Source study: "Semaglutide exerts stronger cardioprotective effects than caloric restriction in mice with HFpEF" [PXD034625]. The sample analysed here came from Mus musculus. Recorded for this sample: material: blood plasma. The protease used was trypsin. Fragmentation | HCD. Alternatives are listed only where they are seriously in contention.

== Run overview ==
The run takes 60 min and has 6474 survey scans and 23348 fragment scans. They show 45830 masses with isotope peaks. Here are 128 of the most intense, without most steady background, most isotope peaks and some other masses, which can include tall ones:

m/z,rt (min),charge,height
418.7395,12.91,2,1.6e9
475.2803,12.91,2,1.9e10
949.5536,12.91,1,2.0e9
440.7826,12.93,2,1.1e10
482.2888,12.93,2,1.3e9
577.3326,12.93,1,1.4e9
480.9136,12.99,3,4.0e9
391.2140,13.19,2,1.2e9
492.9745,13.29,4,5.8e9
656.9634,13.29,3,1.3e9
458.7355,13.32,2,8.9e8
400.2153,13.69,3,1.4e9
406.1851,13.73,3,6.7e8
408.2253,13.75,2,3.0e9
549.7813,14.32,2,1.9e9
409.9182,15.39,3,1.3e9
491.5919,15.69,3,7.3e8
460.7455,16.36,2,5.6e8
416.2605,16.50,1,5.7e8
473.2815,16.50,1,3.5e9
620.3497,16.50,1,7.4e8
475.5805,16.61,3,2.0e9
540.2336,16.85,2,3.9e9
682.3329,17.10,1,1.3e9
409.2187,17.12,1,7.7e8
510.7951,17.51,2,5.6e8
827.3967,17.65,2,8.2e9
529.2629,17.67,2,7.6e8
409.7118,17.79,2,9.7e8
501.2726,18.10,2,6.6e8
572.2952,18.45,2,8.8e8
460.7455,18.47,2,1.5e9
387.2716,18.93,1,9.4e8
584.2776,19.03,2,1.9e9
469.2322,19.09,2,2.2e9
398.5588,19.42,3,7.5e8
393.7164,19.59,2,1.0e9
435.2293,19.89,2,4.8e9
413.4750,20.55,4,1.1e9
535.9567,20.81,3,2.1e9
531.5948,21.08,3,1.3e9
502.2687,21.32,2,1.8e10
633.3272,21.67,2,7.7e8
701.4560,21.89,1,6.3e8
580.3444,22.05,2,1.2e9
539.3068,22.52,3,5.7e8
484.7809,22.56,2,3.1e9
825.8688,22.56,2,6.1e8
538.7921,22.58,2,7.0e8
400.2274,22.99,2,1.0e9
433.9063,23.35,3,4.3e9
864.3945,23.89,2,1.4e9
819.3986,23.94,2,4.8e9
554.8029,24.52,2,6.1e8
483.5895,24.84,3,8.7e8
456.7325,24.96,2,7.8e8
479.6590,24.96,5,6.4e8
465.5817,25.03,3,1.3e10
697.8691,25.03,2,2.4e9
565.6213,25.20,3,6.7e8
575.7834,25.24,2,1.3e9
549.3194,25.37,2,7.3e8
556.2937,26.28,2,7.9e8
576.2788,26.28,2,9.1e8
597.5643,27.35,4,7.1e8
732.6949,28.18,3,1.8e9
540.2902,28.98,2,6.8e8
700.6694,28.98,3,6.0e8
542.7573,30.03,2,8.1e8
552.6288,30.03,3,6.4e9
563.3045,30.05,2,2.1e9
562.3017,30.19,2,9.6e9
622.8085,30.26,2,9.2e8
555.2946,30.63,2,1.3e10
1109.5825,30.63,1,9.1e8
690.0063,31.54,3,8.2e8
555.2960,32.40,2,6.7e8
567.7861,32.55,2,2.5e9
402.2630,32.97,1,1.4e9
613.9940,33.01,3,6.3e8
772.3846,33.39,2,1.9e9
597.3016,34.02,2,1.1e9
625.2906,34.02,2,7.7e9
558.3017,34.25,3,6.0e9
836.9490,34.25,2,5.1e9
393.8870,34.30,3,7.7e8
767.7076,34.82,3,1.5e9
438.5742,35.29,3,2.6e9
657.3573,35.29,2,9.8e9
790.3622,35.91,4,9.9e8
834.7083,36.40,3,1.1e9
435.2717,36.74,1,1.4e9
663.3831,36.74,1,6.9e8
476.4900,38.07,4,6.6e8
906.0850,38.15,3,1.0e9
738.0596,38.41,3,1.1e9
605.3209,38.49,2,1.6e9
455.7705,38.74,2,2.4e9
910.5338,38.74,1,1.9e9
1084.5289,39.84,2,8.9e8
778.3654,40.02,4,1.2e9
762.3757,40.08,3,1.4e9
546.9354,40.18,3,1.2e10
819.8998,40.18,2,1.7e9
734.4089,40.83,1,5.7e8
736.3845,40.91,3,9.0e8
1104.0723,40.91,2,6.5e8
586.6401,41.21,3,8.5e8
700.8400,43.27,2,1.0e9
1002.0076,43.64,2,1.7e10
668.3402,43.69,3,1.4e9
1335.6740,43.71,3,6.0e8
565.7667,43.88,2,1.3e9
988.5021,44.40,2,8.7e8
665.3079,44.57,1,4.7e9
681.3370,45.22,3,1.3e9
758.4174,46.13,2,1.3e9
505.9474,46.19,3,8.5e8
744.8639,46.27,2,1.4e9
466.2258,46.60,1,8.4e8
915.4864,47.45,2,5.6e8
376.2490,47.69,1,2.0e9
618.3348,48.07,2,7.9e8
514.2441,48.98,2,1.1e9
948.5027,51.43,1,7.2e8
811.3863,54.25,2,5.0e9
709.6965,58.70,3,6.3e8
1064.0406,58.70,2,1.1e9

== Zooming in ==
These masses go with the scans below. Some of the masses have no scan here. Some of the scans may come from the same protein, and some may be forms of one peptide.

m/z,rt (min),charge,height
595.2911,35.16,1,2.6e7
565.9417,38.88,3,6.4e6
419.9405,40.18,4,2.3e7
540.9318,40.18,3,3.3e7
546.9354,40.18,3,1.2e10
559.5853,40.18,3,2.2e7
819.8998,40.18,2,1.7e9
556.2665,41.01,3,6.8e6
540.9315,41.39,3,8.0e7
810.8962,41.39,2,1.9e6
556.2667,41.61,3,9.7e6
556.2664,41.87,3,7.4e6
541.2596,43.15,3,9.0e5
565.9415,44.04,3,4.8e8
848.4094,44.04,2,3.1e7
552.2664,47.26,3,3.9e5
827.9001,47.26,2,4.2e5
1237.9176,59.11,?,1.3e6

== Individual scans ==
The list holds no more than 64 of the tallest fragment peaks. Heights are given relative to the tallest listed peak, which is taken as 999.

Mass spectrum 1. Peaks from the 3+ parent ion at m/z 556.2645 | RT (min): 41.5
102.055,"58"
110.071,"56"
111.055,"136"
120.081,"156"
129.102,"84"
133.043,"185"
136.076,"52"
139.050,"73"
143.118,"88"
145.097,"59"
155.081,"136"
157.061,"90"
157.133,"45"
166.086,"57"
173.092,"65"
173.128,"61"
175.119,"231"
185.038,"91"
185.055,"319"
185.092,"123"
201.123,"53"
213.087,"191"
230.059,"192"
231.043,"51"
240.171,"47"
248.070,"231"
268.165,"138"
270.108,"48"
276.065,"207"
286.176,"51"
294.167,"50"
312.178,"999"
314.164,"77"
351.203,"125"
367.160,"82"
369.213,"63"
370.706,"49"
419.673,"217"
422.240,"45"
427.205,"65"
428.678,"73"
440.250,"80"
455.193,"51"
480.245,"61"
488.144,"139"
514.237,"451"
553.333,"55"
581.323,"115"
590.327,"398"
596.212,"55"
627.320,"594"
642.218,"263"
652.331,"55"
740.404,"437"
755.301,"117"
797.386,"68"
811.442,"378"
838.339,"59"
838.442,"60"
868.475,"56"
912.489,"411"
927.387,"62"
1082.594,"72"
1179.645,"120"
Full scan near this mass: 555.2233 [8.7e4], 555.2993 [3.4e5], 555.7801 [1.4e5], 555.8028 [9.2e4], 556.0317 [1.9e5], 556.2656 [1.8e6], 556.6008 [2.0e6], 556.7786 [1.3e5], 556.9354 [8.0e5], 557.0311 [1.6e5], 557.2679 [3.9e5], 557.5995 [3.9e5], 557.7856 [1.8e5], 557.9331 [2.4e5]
Candidates, best first:
1. [Formyl]-C[Carbamidomethyl]SPDPGLTALLSDHR, probability 0.60
2. C[Carbamidomethyl]S[Formyl]PDPGLTALLSDHR, probability 0.10
Peak labels (top candidate): 312.178 -> y2 | 627.320 -> y5 | 514.237 -> y4 | 740.404 -> y6 | 912.489 -> y8 | 590.327 -> y11++ | 811.442 -> y7 | 642.218 -> b6 | 248.070 -> a2 | 175.119 -> y1 | 276.065 -> b2 | 213.087 -> int(PD) | 133.043 -> Imm-C(cam) | 488.144 -> b4 | 268.165 -> int(PGL) | 155.081 -> int(PG) | 185.092 -> int(SP) | 1179.645 -> y11 | 755.301 -> b7 | 581.323 -> y11-H2O++ | 367.160 -> int(PDPG) | 440.250 -> int(PGLTA) | 314.164 -> y5++ | 1082.594 -> y10 | 173.092 -> int(TA) | 427.205 -> y3 | 369.213 -> int(PGLT) | 927.387 -> b9 | 173.128 -> int(LS-CO) | 480.245 -> int(PDPGL) | 838.339 -> b8-H2O | 145.097 -> int(TA-CO) | 110.071 -> Imm-H | 553.333 -> int(PGLTAL) | 201.123 -> int(LS) | 286.176 -> int(LTA) | 294.167 -> y2-H2O | 370.706 -> y6++ | 270.108 -> int(DPG)

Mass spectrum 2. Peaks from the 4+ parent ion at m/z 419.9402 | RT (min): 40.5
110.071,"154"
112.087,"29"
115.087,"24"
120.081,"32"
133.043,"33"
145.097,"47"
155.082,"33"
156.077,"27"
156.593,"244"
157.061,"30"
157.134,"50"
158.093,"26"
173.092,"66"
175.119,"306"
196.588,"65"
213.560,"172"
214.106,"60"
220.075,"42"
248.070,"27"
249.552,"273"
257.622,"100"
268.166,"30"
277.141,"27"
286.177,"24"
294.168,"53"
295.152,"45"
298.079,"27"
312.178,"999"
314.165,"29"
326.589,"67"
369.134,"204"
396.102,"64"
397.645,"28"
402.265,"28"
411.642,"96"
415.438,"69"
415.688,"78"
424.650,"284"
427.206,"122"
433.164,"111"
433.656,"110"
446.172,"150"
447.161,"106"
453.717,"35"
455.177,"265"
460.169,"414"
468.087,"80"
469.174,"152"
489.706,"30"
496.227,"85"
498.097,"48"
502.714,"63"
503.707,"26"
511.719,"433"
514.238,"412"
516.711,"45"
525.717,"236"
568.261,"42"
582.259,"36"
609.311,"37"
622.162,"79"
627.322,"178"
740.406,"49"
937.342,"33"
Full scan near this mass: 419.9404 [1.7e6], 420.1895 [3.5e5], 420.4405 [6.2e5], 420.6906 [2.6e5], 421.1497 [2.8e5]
Candidates, best first:
1. C[Carbamidomethyl]SPDPGLTALLSDHR with a calcium ion in place of two protons (+37.947 Da) (unlocalised), probability 0.90
Peak labels: 312.178 -> y2 | 514.238 -> y4 | 175.119 -> y1 | 156.593 -> y2++ | 627.322 -> y5 | 110.071 -> Imm-H | 427.206 -> y3 | 257.622 -> y4++ | 496.227 -> y4-H2O | 415.688 -> precursor-NH3++++ | 415.438 -> precursor-H2O++++ | 173.092 -> int(TA) | 214.106 -> y3++ | 294.168 -> y2-H2O | 740.406 -> y6 | 498.097 -> b4 | 145.097 -> int(TA-CO) | 295.152 -> y2-NH3 | 220.075 -> a2 | 609.311 -> y5-H2O | 937.342 -> b9 | 133.043 -> a1 | 155.082 -> int(PG) | 268.166 -> int(PGL) | 314.165 -> y5++ | 112.087 -> Imm-R-NH3 | 248.070 -> b2 | 158.093 -> y1-NH3 | 286.177 -> int(LTA)

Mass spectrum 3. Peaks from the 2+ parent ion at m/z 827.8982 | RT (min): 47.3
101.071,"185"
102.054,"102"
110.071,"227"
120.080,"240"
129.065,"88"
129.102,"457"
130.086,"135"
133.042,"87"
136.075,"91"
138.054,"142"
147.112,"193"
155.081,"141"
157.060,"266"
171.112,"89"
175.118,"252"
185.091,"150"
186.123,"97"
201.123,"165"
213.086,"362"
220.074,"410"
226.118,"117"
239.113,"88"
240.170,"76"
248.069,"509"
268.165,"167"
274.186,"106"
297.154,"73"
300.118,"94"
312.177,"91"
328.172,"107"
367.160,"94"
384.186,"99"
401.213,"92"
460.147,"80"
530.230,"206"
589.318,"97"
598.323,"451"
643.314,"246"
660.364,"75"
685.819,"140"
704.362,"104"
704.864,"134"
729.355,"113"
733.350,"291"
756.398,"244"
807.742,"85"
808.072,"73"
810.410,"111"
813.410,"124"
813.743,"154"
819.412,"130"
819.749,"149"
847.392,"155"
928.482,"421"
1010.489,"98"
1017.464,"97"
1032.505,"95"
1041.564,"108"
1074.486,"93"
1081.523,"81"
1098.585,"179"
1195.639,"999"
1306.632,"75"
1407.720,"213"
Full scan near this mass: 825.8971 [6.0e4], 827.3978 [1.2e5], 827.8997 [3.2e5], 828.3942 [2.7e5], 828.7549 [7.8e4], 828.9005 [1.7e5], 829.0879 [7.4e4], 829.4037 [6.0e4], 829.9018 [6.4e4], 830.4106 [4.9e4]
Candidates, best first:
1. C[Carbamidomethyl]SPDPGLTALLSDH[Oxidation]R, probability 0.70
Peak labels: 1195.639 -> y11 | 248.069 -> b2 | 598.323 -> y11++ | 928.482 -> y8 | 220.074 -> a2 | 213.086 -> int(PD) | 175.118 -> y1 | 643.314 -> y5 | 756.398 -> y6 | 110.071 -> Imm-H | 1407.720 -> y13 | 530.230 -> y4 | 1098.585 -> y10 | 268.165 -> int(PGL) | 201.123 -> int(LS) | 185.091 -> int(SP) | 155.081 -> int(PG) | 704.864 -> y13++ M+1 | 810.410 -> y7-NH3 | 1041.564 -> y9 | 328.172 -> y2 | 704.362 -> y13++ | 589.318 -> y11-H2O++ | 367.160 -> int(PDPG) | 300.118 -> int(SPD) | 171.112 -> int(GL) | 133.042 -> a1 | 460.147 -> b4

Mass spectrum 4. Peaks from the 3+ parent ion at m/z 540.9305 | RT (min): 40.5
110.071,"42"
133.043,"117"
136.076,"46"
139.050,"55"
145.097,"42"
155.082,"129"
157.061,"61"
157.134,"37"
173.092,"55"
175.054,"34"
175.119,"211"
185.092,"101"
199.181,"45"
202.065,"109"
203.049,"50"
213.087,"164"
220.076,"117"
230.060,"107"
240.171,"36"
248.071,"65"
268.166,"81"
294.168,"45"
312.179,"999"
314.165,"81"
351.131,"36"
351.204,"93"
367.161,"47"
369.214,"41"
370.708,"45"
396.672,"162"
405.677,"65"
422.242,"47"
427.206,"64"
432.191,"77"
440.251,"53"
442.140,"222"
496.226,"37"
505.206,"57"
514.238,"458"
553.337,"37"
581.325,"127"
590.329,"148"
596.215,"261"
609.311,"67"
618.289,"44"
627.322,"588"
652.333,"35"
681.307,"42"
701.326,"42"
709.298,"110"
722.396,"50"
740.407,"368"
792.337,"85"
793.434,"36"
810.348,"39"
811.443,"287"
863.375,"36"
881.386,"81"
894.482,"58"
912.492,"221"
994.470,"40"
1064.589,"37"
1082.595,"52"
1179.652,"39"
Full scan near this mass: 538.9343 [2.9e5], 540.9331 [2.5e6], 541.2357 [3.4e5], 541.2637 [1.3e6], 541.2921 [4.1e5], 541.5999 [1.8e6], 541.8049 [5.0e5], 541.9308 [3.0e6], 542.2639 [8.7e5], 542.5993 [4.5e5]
Relative to scan 2, the neutral mass is about 55.96 Da lighter. Shared peaks include that scan's b2, y1, y2, y3, y4, y5, y5++ and y6. Moved by the same mass: that scan's b4 to 442.140, b9 to 881.386.
Candidates, best first:
1. C[Carbamidomethyl]SPD[Dehydrated]PGLTALLSDHR, probability 0.85
Peak labels: 312.179 -> y2 | 627.322 -> y5 | 514.238 -> y4 | 740.407 -> y6 | 811.443 -> y7 | 596.215 -> b6 | 442.140 -> b4 | 912.492 -> y8 | 175.119 -> y1 | 590.329 -> y11++ | 155.082 -> int(PG) | 581.325 -> y11-H2O++ | 133.043 -> a1 | 220.076 -> a2 | 709.298 -> b7 | 230.060 -> b2-H2O | 185.092 -> int(SP) | 792.337 -> b8-H2O | 314.165 -> y5++ | 268.166 -> int(PGL) | 881.386 -> b9 | 609.311 -> y5-H2O | 248.071 -> b2 | 427.206 -> y3 | 894.482 -> y8-H2O | 173.092 -> int(TA) | 440.251 -> int(PGLTA) | 1082.595 -> y10 | 722.396 -> y6-H2O | 370.708 -> y6++ | 294.168 -> y2-H2O | 681.307 -> a7 | 145.097 -> int(TA-CO) | 110.071 -> Imm-H | 369.214 -> int(PGLT) | 994.470 -> b10 | 810.348 -> b8 | 1179.652 -> y11 | 496.226 -> y4-H2O | 553.337 -> int(PGLTAL) | 1064.589 -> y10-H2O | 863.375 -> b9-H2O | 793.434 -> y7-H2O

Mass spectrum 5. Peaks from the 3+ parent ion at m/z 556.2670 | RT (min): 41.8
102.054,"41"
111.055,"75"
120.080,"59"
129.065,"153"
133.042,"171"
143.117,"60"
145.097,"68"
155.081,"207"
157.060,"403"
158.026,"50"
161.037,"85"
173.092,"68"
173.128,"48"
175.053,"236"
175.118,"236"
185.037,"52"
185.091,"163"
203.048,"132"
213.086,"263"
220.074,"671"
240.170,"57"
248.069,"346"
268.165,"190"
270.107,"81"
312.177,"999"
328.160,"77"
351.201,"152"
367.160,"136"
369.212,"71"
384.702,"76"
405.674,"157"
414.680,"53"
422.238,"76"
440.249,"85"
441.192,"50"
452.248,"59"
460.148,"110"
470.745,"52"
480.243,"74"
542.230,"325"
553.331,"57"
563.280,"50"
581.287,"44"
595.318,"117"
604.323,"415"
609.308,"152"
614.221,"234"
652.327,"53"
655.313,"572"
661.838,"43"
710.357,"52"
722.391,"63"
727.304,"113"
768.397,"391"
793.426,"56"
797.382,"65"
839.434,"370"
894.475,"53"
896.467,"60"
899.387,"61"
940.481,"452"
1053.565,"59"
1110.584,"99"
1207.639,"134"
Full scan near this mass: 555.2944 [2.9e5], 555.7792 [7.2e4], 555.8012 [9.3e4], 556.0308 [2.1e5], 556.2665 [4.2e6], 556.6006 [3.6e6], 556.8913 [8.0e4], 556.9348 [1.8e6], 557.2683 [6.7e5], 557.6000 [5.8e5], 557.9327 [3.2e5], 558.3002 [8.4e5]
Relative to scan 2, the neutral mass is about 9.95 Da lighter. Shared peaks include that scan's b2, y1 and y2.
Candidates, best first:
1. C[Carbamidomethyl]SPDPGLTALLS[Formyl]DHR, probability 0.90
Peak labels: 312.177 -> y2 | 220.074 -> a2 | 655.313 -> y5 | 940.481 -> y8 | 604.323 -> y11++ | 768.397 -> y6 | 839.434 -> y7 | 248.069 -> b2 | 542.230 -> y4 | 213.086 -> int(PD) | 175.118 -> y1 | 614.221 -> b6 | 155.081 -> int(PG) | 268.165 -> int(PGL) | 133.042 -> a1 | 185.091 -> int(SP) | 367.160 -> int(PDPG) | 1207.639 -> y11 | 595.318 -> y11-H2O++ | 727.304 -> b7 | 460.148 -> b4 | 1110.584 -> y10 | 440.249 -> int(PGLTA) | 270.107 -> int(DPG) | 328.160 -> y5++ | 384.702 -> y6++ | 480.243 -> int(PDPGL) | 369.212 -> int(PGLT) | 173.092 -> int(TA) | 145.097 -> int(TA-CO) | 899.387 -> b9 | 1053.565 -> y9 | 553.331 -> int(PGLTAL) | 710.357 -> y13++ | 470.745 -> y8++ | 581.287 -> int(PDPGLT) | 661.838 -> y12++

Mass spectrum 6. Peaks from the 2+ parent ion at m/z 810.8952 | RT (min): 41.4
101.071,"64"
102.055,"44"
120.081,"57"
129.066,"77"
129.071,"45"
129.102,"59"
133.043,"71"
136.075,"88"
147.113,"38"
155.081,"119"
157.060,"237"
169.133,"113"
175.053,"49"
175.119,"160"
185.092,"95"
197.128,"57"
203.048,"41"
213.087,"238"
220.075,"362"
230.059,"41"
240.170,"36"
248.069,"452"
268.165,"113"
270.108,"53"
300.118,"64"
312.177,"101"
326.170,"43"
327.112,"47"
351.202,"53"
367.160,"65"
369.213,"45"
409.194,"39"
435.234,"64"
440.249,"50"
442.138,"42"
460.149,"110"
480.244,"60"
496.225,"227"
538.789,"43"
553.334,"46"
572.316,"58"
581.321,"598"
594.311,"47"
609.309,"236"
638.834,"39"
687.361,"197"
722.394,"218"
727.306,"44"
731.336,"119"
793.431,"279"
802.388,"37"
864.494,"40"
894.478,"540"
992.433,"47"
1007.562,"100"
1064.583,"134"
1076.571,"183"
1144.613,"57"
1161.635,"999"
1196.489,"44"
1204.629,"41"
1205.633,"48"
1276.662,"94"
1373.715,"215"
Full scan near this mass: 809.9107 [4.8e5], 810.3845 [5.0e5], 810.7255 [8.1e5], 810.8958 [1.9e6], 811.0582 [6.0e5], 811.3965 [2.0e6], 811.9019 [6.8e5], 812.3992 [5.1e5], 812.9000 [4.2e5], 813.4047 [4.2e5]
Same neutral mass as scan 4, at another charge. A modification may sit on another residue here, which would move the fragments between the two sites. Shared peaks include that scan's b2, y1 and y2.
Candidates, best first:
1. C[Carbamidomethyl]SPDPGLTALLSD[Dehydrated]HR, probability 0.85
2. C[Carbamidomethyl]SPDPGLTALLS[Dehydrated]DHR, probability 0.05
Peak labels (top candidate): 1161.635 -> y11 | 581.321 -> y11++ | 894.478 -> y8 | 248.069 -> b2 | 220.075 -> a2 | 793.431 -> y7 | 213.087 -> int(PD) | 609.309 -> y5 | 496.225 -> y4 | 722.394 -> y6 | 1373.715 -> y13 | 687.361 -> y13++ | 175.119 -> y1 | 1064.583 -> y10 | 155.081 -> int(PG) | 268.165 -> int(PGL) | 460.149 -> b4 | 312.177 -> y2 | 1007.562 -> y9 | 185.092 -> int(SP) | 1276.662 -> y12 | 133.043 -> a1 | 367.160 -> int(PDPG) | 300.118 -> int(SPD) | 480.244 -> int(PDPGL) | 572.316 -> y11-H2O++ | 1144.613 -> y11-NH3 | 270.108 -> int(DPG) | 440.249 -> int(PGLTA) | 327.112 -> b3-H2O | 553.334 -> int(PGLTAL) | 369.213 -> int(PGLT) | 727.306 -> b7 | 442.138 -> b4-H2O | 230.059 -> b2-H2O | 409.194 -> y3 | 638.834 -> y12++

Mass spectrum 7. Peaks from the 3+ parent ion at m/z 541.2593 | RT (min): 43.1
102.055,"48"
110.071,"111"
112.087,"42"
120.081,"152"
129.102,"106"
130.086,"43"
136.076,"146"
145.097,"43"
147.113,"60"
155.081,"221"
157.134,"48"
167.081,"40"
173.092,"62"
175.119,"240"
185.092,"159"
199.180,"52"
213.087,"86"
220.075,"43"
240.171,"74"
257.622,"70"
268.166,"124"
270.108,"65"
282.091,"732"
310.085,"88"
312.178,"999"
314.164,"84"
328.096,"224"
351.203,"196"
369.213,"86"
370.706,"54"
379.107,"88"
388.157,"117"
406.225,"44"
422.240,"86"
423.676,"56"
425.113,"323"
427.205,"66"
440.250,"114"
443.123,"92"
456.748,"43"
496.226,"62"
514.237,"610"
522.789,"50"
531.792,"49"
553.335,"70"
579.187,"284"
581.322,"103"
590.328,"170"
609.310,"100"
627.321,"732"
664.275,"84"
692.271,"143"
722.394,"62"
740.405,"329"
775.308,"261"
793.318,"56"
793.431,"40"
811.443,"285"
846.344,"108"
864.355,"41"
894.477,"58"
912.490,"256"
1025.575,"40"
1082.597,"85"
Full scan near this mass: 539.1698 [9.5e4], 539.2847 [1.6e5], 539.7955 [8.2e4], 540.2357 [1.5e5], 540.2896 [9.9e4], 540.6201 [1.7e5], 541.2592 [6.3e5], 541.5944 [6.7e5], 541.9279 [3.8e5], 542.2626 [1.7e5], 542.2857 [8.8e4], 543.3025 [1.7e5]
Relative to scan 4, the neutral mass is about 0.99 Da heavier. Recurring here: that scan's y5, y5++, y6, y6++, y7, y8, y10 and y11++. Shifted by that mass: that scan's b4 to 443.123.
Candidates, best first:
1. C[Pyro-carbamidomethyl]SPDPGLTALLSDHR, probability 0.70
Peak labels: 312.178 -> y2 | 627.321 -> y5 | 514.237 -> y4 | 740.405 -> y6 | 425.113 -> b4-H2O | 811.443 -> y7 | 579.187 -> b6-H2O | 912.490 -> y8 | 175.119 -> y1 | 328.096 -> b3 | 155.081 -> int(PG) | 590.328 -> y11++ | 185.092 -> int(SP) | 692.271 -> b7-H2O | 268.166 -> int(PGL) | 440.250 -> int(PGLTA) | 110.071 -> Imm-H | 581.322 -> y11-H2O++ | 609.310 -> y5-H2O | 443.123 -> b4 | 310.085 -> b3-H2O | 213.087 -> int(PD) | 369.213 -> int(PGLT) | 1082.597 -> y10 | 314.164 -> y5++ | 257.622 -> y4++ | 553.335 -> int(PGLTAL) | 427.205 -> y3 | 270.108 -> int(DPG) | 496.226 -> y4-H2O | 722.394 -> y6-H2O | 173.092 -> int(TA) | 894.477 -> y8-H2O | 793.318 -> b8-H2O | 370.706 -> y6++ | 406.225 -> y7++ | 456.748 -> y8++ | 145.097 -> int(TA-CO) | 112.087 -> Imm-R-NH3 | 864.355 -> b9-H2O | 793.431 -> y7-H2O | 1025.575 -> y9 | 167.081 -> int(SP-H2O)

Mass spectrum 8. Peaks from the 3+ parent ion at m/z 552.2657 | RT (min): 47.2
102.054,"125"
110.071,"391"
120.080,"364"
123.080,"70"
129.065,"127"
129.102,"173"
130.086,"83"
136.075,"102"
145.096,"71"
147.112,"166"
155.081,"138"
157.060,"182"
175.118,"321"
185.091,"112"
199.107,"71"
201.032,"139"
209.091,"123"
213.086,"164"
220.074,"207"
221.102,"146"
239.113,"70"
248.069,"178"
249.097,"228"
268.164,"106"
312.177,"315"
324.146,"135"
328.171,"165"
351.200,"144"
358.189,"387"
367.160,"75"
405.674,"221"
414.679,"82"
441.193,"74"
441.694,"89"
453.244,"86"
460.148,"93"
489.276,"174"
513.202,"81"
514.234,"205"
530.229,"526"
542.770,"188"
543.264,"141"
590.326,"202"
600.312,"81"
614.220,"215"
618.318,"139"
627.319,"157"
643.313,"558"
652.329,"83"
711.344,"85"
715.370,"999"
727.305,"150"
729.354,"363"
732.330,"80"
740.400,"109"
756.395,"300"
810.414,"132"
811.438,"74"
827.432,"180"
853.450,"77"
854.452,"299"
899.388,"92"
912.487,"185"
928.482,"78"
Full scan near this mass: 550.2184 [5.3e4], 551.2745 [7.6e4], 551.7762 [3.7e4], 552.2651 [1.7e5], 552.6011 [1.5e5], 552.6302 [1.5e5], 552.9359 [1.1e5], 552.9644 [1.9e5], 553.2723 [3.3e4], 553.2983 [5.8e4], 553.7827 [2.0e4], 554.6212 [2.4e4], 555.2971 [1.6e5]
Compared with scan 5, this peptide measures about 12.00 Da lighter. The peaks in common include that scan's b2, b4, b6, b7, b9 and y1. Shifted by that mass: that scan's y4 to 530.229, y5 to 643.313, y6 to 756.395, y7 to 827.432, y8 to 928.482.
Candidates, best first:
1. C[Carbamidomethyl]SPDPGLTALLSDH[Oxidation]R, probability 0.70
Peak labels: 643.313 -> y5 | 530.229 -> y4 | 110.071 -> Imm-H | 175.118 -> y1 | 756.395 -> y6 | 614.220 -> b6 | 220.074 -> a2 | 827.432 -> y7 | 248.069 -> b2 | 328.171 -> y2 | 727.305 -> b7 | 810.414 -> y7-NH3 | 268.164 -> int(PGL) | 460.148 -> b4 | 899.388 -> b9 | 513.202 -> y4-NH3 | 928.482 -> y8 | 367.160 -> int(PDPG)

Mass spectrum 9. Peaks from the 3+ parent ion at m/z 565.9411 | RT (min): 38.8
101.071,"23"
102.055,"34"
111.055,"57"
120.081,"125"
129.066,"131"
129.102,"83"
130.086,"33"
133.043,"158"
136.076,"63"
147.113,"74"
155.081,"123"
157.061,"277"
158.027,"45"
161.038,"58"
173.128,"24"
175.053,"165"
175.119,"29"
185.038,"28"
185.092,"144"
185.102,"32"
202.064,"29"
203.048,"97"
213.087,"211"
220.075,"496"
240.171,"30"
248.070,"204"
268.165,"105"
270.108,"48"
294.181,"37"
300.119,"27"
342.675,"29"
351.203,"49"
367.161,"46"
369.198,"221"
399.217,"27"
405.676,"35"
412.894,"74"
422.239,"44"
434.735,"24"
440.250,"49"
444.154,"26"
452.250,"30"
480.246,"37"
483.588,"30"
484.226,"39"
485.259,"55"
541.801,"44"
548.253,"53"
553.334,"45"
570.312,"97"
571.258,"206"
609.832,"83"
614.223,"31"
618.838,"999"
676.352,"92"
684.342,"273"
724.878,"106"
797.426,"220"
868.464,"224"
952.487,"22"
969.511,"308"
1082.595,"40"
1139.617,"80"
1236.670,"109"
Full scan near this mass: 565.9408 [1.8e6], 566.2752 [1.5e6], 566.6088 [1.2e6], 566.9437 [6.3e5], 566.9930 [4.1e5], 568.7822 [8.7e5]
Against scan 5, this peptide measures about 29.02 Da heavier. The peaks in common include that scan's b2, b6 and y1. Shifted by that mass, divided by the ion's charge: that scan's y4 to 571.258, y5 to 684.342, y5++ to 342.675, y6 to 797.426, y6++ to 399.217.
Candidates, best first:
1. C[Carbamidomethyl]SPDPGLTALLSDH[Carbamidomethyl]R, probability 0.90
Peak labels: 618.838 -> y11++ | 220.075 -> a2 | 969.511 -> y8 | 684.342 -> y5 | 868.464 -> y7 | 369.198 -> y2 | 797.426 -> y6 | 213.087 -> int(PD) | 571.258 -> y4 | 248.070 -> b2 | 133.043 -> a1 | 185.092 -> int(SP) | 155.081 -> int(PG) | 1236.670 -> y11 | 724.878 -> y13++ | 268.165 -> int(PGL) | 570.312 -> y10++ | 676.352 -> y12++ | 609.832 -> y11-H2O++ | 1139.617 -> y10 | 485.259 -> y8++ | 440.250 -> int(PGLTA) | 270.108 -> int(DPG) | 367.161 -> int(PDPG) | 553.334 -> int(PGLTAL) | 541.801 -> y9++ | 1082.595 -> y9 | 484.226 -> y3 | 480.246 -> int(PDPGL) | 185.102 -> y2++ | 614.223 -> b6 | 483.588 -> y13+++ | 175.119 -> y1 | 342.675 -> y5++ | 300.119 -> int(SPD) | 399.217 -> y6++ | 434.735 -> y7++ | 952.487 -> y8-NH3

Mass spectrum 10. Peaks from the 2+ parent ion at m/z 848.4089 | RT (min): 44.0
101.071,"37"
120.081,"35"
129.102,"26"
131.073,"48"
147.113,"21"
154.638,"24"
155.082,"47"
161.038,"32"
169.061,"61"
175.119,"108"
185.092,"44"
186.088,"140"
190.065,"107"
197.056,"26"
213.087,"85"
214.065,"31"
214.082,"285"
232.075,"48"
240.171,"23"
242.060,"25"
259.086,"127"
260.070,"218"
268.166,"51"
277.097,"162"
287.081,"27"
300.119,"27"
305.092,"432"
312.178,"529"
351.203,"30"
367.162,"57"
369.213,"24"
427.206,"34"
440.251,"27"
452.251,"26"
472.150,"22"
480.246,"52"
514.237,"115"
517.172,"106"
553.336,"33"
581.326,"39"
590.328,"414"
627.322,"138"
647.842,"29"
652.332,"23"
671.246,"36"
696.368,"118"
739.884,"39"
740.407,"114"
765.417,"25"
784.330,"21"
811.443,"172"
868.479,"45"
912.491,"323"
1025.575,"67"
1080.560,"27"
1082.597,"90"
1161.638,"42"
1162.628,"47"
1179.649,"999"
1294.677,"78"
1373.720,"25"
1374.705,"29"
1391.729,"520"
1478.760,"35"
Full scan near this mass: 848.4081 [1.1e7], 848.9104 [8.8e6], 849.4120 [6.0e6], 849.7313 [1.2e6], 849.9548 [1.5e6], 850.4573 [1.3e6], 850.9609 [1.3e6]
Relative to scan 2, the neutral mass is about 19.07 Da heavier. The peaks in common include scan 2's y1, y2, y3, y4, y5 and y6. Shifted by that mass: that scan's b4 to 517.172.
Candidates, best first:
1. [Carbamidomethyl]-C[Carbamidomethyl]SPDPGLTALLSDHR, probability 0.90
Peak labels: 1179.649 -> y11 | 312.178 -> y2 | 1391.729 -> y13 | 305.092 -> b2 | 590.328 -> y11++ | 912.491 -> y8 | 811.443 -> y7 | 277.097 -> a2 | 627.322 -> y5 | 696.368 -> y13++ | 514.237 -> y4 | 740.407 -> y6 | 175.119 -> y1 | 190.065 -> a1 | 517.172 -> b4 | 1082.597 -> y10 | 213.087 -> int(PD) | 1294.677 -> y12 | 1025.575 -> y9 | 367.162 -> int(PDPG) | 480.246 -> int(PDPGL) | 268.166 -> int(PGL) | 155.082 -> int(PG) | 1162.628 -> y11-NH3 | 185.092 -> int(SP) | 1161.638 -> y11-H2O | 581.326 -> y11-H2O++ | 739.884 -> y14++ | 671.246 -> b6 | 1478.760 -> y14 | 427.206 -> y3 | 553.336 -> int(PGLTAL) | 647.842 -> y12++ | 1374.705 -> y13-NH3 | 440.251 -> int(PGLTA) | 287.081 -> b2-H2O | 300.119 -> int(SPD) | 1373.720 -> y13-H2O | 369.213 -> int(PGLT) | 784.330 -> b7

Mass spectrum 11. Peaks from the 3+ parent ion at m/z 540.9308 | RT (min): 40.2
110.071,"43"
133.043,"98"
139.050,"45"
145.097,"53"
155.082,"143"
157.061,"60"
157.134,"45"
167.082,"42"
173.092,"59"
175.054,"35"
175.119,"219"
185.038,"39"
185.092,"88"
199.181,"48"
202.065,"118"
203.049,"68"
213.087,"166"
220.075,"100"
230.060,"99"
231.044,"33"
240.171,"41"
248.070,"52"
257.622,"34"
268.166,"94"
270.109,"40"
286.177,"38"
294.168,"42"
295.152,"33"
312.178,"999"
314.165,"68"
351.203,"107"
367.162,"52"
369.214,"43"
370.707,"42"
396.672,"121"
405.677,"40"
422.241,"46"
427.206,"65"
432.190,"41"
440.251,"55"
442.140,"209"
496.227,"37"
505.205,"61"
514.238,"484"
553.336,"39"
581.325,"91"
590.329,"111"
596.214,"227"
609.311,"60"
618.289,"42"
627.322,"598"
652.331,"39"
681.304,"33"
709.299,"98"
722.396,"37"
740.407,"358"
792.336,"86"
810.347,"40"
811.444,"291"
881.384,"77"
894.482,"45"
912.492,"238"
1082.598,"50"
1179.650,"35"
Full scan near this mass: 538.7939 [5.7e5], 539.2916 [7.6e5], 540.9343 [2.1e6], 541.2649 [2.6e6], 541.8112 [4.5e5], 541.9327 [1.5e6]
The same precursor as scan 4 and at about the same time. The peaks in common include scan 4's y5++, y6, y6++, y7, y8, y10, y11 and y11++.
Candidates, best first:
1. C[Carbamidomethyl]SPD[Dehydrated]PGLTALLSDHR, probability 0.85
Peak labels: 312.178 -> y2 | 627.322 -> y5 | 514.238 -> y4 | 740.407 -> y6 | 811.444 -> y7 | 912.492 -> y8 | 596.214 -> b6 | 175.119 -> y1 | 442.140 -> b4 | 155.082 -> int(PG) | 590.329 -> y11++ | 220.075 -> a2 | 230.060 -> b2-H2O | 133.043 -> a1 | 709.299 -> b7 | 268.166 -> int(PGL) | 581.325 -> y11-H2O++ | 185.092 -> int(SP) | 792.336 -> b8-H2O | 881.384 -> b9 | 314.165 -> y5++ | 427.206 -> y3 | 609.311 -> y5-H2O | 173.092 -> int(TA) | 440.251 -> int(PGLTA) | 145.097 -> int(TA-CO) | 248.070 -> b2 | 1082.598 -> y10 | 894.482 -> y8-H2O | 110.071 -> Imm-H | 369.214 -> int(PGLT) | 370.707 -> y6++ | 167.082 -> int(SP-H2O) | 294.168 -> y2-H2O | 810.347 -> b8 | 553.336 -> int(PGLTAL) | 286.177 -> int(LTA) | 496.227 -> y4-H2O | 722.396 -> y6-H2O | 1179.650 -> y11 | 257.622 -> y4++ | 295.152 -> y2-NH3 | 681.304 -> a7

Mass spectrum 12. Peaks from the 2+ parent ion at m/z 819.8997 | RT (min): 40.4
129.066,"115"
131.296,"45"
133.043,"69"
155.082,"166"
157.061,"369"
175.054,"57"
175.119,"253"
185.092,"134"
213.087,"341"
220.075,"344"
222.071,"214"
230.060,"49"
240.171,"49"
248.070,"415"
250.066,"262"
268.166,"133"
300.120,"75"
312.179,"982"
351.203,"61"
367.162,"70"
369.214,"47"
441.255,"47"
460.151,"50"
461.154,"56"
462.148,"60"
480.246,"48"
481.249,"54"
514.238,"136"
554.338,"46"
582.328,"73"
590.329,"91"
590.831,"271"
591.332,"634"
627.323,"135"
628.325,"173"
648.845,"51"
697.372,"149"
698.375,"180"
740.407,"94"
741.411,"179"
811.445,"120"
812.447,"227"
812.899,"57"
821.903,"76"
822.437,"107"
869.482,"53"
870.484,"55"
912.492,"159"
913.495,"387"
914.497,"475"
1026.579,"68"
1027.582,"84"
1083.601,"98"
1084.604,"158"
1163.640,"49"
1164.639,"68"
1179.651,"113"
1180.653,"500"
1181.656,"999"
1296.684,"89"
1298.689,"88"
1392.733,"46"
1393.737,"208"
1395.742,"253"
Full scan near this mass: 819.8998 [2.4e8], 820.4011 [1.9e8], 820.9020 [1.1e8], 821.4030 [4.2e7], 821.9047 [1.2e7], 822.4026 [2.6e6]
Against scan 9, the neutral mass is about 57.02 Da lighter. Shared peaks include that scan's b2 and y1. Shifted by that mass: scan 9's y2 to 312.179, y4 to 514.238, y5 to 627.323, y6 to 740.407, y7 to 811.445.
Candidates, best first:
1. C[Carbamidomethyl]SPDPGLTALLSDHR, probability 0.99
Peak labels: 312.179 -> y2 | 248.070 -> b2 | 220.075 -> a2 | 175.119 -> y1 | 912.492 -> y8 | 514.238 -> y4 | 627.323 -> y5 | 268.166 -> int(PGL) | 811.445 -> y7 | 1179.651 -> y11 | 740.407 -> y6 | 590.329 -> y11++ | 300.120 -> int(SPD) | 367.162 -> int(PDPG) | 133.043 -> a1 | 460.151 -> b4 | 230.060 -> b2-H2O | 480.246 -> int(PDPGL) | 369.214 -> int(PGLT)

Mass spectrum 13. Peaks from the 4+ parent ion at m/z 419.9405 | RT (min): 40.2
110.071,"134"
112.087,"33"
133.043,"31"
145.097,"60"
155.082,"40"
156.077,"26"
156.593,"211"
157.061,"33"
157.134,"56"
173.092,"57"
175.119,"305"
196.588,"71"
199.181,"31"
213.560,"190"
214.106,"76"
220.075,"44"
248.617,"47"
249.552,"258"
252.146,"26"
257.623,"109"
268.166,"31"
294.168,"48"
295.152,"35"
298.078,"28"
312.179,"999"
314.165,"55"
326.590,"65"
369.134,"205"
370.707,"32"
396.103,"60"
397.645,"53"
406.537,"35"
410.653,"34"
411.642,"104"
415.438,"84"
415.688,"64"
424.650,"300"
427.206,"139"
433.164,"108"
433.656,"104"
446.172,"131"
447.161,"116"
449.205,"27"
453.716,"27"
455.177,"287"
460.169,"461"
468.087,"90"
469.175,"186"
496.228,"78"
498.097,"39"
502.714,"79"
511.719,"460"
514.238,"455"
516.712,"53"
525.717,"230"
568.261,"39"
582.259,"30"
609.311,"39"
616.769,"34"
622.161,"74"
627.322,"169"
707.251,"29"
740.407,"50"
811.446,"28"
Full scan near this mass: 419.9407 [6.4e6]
The same precursor as scan 2 and at about the same time. Shared peaks include that scan's y2++, y3, y3++, y4, y4++, y5, y5++ and y6.
Candidates, best first:
1. C[Carbamidomethyl]SPDPGLTALLSDHR with a calcium ion in place of two protons (+37.947 Da); the site is not settled, probability 0.90
Peak labels: 312.179 -> y2 | 514.238 -> y4 | 175.119 -> y1 | 156.593 -> y2++ | 627.322 -> y5 | 427.206 -> y3 | 110.071 -> Imm-H | 257.623 -> y4++ | 415.438 -> precursor-H2O++++ | 496.228 -> y4-H2O | 214.106 -> y3++ | 415.688 -> precursor-NH3++++ | 145.097 -> int(TA-CO) | 173.092 -> int(TA) | 314.165 -> y5++ | 740.407 -> y6 | 294.168 -> y2-H2O | 248.617 -> y4-H2O++ | 220.075 -> a2 | 155.082 -> int(PG) | 609.311 -> y5-H2O | 498.097 -> b4 | 295.152 -> y2-NH3 | 112.087 -> Imm-R-NH3 | 370.707 -> y6++ | 268.166 -> int(PGL) | 133.043 -> a1 | 811.446 -> y7

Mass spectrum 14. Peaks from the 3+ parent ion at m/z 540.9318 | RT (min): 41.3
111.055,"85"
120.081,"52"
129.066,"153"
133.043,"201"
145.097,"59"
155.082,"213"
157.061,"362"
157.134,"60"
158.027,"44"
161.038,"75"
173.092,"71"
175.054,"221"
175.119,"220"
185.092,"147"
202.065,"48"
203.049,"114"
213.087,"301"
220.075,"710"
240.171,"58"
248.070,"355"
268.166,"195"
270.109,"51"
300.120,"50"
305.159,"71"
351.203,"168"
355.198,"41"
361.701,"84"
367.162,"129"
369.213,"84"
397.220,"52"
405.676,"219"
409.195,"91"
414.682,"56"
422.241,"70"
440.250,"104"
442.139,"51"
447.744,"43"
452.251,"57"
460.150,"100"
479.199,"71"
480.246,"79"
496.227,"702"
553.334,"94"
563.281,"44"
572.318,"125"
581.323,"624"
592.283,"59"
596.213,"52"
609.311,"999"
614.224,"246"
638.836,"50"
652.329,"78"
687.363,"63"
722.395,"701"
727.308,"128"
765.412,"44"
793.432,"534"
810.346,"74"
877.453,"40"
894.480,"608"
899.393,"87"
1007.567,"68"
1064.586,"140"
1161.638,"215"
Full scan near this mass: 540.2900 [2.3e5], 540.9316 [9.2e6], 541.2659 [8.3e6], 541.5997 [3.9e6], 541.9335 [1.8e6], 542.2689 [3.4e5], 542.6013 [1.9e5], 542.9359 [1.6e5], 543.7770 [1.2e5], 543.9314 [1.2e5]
Same neutral mass as scan 6, in a different charge state and at about the same time. Recurring here: scan 6's y7, y8, y9, y10, y11, y11++, y12++ and y13++.
Candidates, best first:
1. C[Carbamidomethyl]SPDPGLTALLSD[Dehydrated]HR, probability 0.85
Peak labels: 609.311 -> y5 | 220.075 -> a2 | 496.227 -> y4 | 722.395 -> y6 | 581.323 -> y11++ | 894.480 -> y8 | 793.432 -> y7 | 248.070 -> b2 | 213.087 -> int(PD) | 614.224 -> b6 | 175.119 -> y1 | 1161.638 -> y11 | 155.082 -> int(PG) | 133.043 -> a1 | 268.166 -> int(PGL) | 185.092 -> int(SP) | 1064.586 -> y10 | 367.162 -> int(PDPG) | 727.308 -> b7 | 572.318 -> y11-H2O++ | 440.250 -> int(PGLTA) | 460.150 -> b4 | 553.334 -> int(PGLTAL) | 409.195 -> y3 | 899.393 -> b9 | 361.701 -> y6++ | 369.213 -> int(PGLT) | 480.246 -> int(PDPGL) | 810.346 -> b8-H2O | 173.092 -> int(TA) | 305.159 -> y5++ | 479.199 -> y4-NH3 | 1007.567 -> y9 | 687.363 -> y13++ | 592.283 -> y5-NH3 | 145.097 -> int(TA-CO) | 397.220 -> y7++ | 596.213 -> b6-H2O | 442.139 -> b4-H2O | 270.109 -> int(DPG) | 300.120 -> int(SPD) | 638.836 -> y12++ | 447.744 -> y8++ | 877.453 -> y8-NH3

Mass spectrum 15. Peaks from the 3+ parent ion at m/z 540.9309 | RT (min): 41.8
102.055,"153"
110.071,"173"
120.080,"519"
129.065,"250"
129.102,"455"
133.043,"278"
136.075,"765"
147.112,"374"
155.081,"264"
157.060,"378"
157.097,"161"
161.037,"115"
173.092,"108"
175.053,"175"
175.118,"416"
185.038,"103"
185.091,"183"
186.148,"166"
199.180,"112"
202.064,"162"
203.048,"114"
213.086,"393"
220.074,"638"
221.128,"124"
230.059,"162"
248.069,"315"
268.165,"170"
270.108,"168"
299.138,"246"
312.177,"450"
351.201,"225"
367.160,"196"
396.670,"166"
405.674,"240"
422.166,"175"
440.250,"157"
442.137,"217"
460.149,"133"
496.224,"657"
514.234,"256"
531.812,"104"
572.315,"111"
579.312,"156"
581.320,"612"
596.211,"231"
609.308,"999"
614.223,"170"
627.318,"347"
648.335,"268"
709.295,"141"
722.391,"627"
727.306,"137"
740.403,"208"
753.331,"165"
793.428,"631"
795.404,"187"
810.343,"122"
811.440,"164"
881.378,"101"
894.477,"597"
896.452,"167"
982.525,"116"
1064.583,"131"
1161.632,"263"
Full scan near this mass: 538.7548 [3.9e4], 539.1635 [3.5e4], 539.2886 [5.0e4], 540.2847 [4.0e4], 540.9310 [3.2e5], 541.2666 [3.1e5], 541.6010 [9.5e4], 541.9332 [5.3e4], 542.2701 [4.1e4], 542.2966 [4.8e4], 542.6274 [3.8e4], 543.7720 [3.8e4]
The same precursor as scan 11, but 2 min later. A modification may sit on another residue here, which would move the fragments between the two sites. The peaks in common include scan 11's b2, y1 and y2.
Candidates, best first:
1. C[Carbamidomethyl]SPDPGLTALLSD[Dehydrated]HR, probability 0.60
2. C[Carbamidomethyl]SPDPGLTALLS[Dehydrated]DHR, probability 0.30
Peak labels (top candidate): 609.308 -> y5 | 496.224 -> y4 | 220.074 -> a2 | 793.428 -> y7 | 722.391 -> y6 | 581.320 -> y11++ | 894.477 -> y8 | 312.177 -> y2 | 175.118 -> y1 | 213.086 -> int(PD) | 248.069 -> b2 | 133.043 -> a1 | 155.081 -> int(PG) | 1161.632 -> y11 | 596.211 -> b6-H2O | 442.137 -> b4-H2O | 367.160 -> int(PDPG) | 185.091 -> int(SP) | 110.071 -> Imm-H | 268.165 -> int(PGL) | 614.223 -> b6 | 270.108 -> int(DPG) | 230.059 -> b2-H2O | 157.097 -> int(SP-CO) | 440.250 -> int(PGLTA) | 709.295 -> b7-H2O | 727.306 -> b7 | 460.149 -> b4 | 1064.583 -> y10 | 810.343 -> b8-H2O | 572.315 -> y11-H2O++ | 173.092 -> int(TA) | 881.378 -> b9-H2O

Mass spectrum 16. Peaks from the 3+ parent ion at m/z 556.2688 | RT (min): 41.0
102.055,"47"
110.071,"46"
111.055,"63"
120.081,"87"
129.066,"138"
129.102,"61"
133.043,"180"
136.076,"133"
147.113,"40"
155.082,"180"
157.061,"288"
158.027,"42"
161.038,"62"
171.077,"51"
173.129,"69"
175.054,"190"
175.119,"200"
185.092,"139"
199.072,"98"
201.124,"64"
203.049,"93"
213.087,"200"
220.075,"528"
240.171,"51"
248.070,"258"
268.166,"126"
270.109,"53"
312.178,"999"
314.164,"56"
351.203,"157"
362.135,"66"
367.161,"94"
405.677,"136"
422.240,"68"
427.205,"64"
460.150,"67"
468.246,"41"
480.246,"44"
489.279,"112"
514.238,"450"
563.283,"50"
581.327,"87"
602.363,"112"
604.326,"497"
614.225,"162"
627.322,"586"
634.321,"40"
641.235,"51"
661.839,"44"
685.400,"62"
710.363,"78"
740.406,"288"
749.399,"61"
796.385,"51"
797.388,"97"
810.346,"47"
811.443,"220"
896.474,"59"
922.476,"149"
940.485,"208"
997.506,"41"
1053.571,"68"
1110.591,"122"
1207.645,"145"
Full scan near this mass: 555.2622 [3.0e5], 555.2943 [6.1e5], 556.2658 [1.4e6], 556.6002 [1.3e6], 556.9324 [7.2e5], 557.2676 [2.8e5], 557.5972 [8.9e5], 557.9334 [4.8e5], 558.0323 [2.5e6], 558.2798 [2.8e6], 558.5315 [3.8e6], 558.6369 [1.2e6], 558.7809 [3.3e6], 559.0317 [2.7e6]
Same precursor as scan 5. A modification may sit on another residue here, which would move the fragments between the two sites. Recurring here: that scan's y2, y8, y9, y10, y11, y11++, y12++ and y13++.
Candidates, best first:
1. C[Carbamidomethyl]SPDPGLT[Formyl]ALLSDHR, probability 0.90
Peak labels: 312.178 -> y2 | 627.322 -> y5 | 220.075 -> a2 | 604.326 -> y11++ | 514.238 -> y4 | 740.406 -> y6 | 248.070 -> b2 | 811.443 -> y7 | 940.485 -> y8 | 175.119 -> y1 | 213.087 -> int(PD) | 155.082 -> int(PG) | 133.043 -> a1 | 614.225 -> b6 | 922.476 -> y8-H2O | 1207.645 -> y11 | 185.092 -> int(SP) | 268.166 -> int(PGL) | 1110.591 -> y10 | 367.161 -> int(PDPG) | 581.327 -> int(PGLT[Formyl]AL) | 710.363 -> y13++ | 173.129 -> int(LS-CO) | 1053.571 -> y9 | 460.150 -> b4 | 427.205 -> y3 | 201.124 -> int(LS) | 314.164 -> y5++ | 270.109 -> int(DPG) | 110.071 -> Imm-H | 480.246 -> int(PDPGL) | 661.839 -> y12++ | 468.246 -> int(PGLT[Formyl]A)

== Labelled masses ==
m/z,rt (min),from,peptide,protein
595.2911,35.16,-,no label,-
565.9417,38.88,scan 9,C[Carbamidomethyl]SPDPGLTALLSDH[Carbamidomethyl]R,Hpx
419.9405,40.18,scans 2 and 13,"C[Carbamidomethyl]SPDPGLTALLSDHR, carrying a calcium ion in place of two protons (+37.947 Da) at an undetermined site",Hpx
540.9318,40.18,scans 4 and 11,C[Carbamidomethyl]SPD[Dehydrated]PGLTALLSDHR,Hpx
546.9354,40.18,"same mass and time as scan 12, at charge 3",C[Carbamidomethyl]SPDPGLTALLSDHR,Hpx
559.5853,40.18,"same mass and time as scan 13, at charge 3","C[Carbamidomethyl]SPDPGLTALLSDHR plus a calcium ion in place of two protons (+37.947 Da), site not determined",Hpx
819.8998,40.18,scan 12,C[Carbamidomethyl]SPDPGLTALLSDHR,Hpx
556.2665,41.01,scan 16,C[Carbamidomethyl]SPDPGLT[Formyl]ALLSDHR,Hpx
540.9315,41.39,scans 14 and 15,C[Carbamidomethyl]SPDPGLTALLSD[Dehydrated]HR,Hpx
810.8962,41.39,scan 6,C[Carbamidomethyl]SPDPGLTALLSD[Dehydrated]HR (site uncertain),Hpx
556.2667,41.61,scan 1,[Formyl]-C[Carbamidomethyl]SPDPGLTALLSDHR (uncertain),"Hpx, if the peptide is right"
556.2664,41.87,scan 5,C[Carbamidomethyl]SPDPGLTALLS[Formyl]DHR,Hpx
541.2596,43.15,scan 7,C[Pyro-carbamidomethyl]SPDPGLTALLSDHR (uncertain),"Hpx, if the peptide is right"
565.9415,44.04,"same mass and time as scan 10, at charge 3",[Carbamidomethyl]-C[Carbamidomethyl]SPDPGLTALLSDHR,Hpx
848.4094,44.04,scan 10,[Carbamidomethyl]-C[Carbamidomethyl]SPDPGLTALLSDHR,Hpx
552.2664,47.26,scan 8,C[Carbamidomethyl]SPDPGLTALLSDH[Oxidation]R (uncertain),"Hpx, if the peptide is right"
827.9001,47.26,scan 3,C[Carbamidomethyl]SPDPGLTALLSDH[Oxidation]R (uncertain),"Hpx, if the peptide is right"
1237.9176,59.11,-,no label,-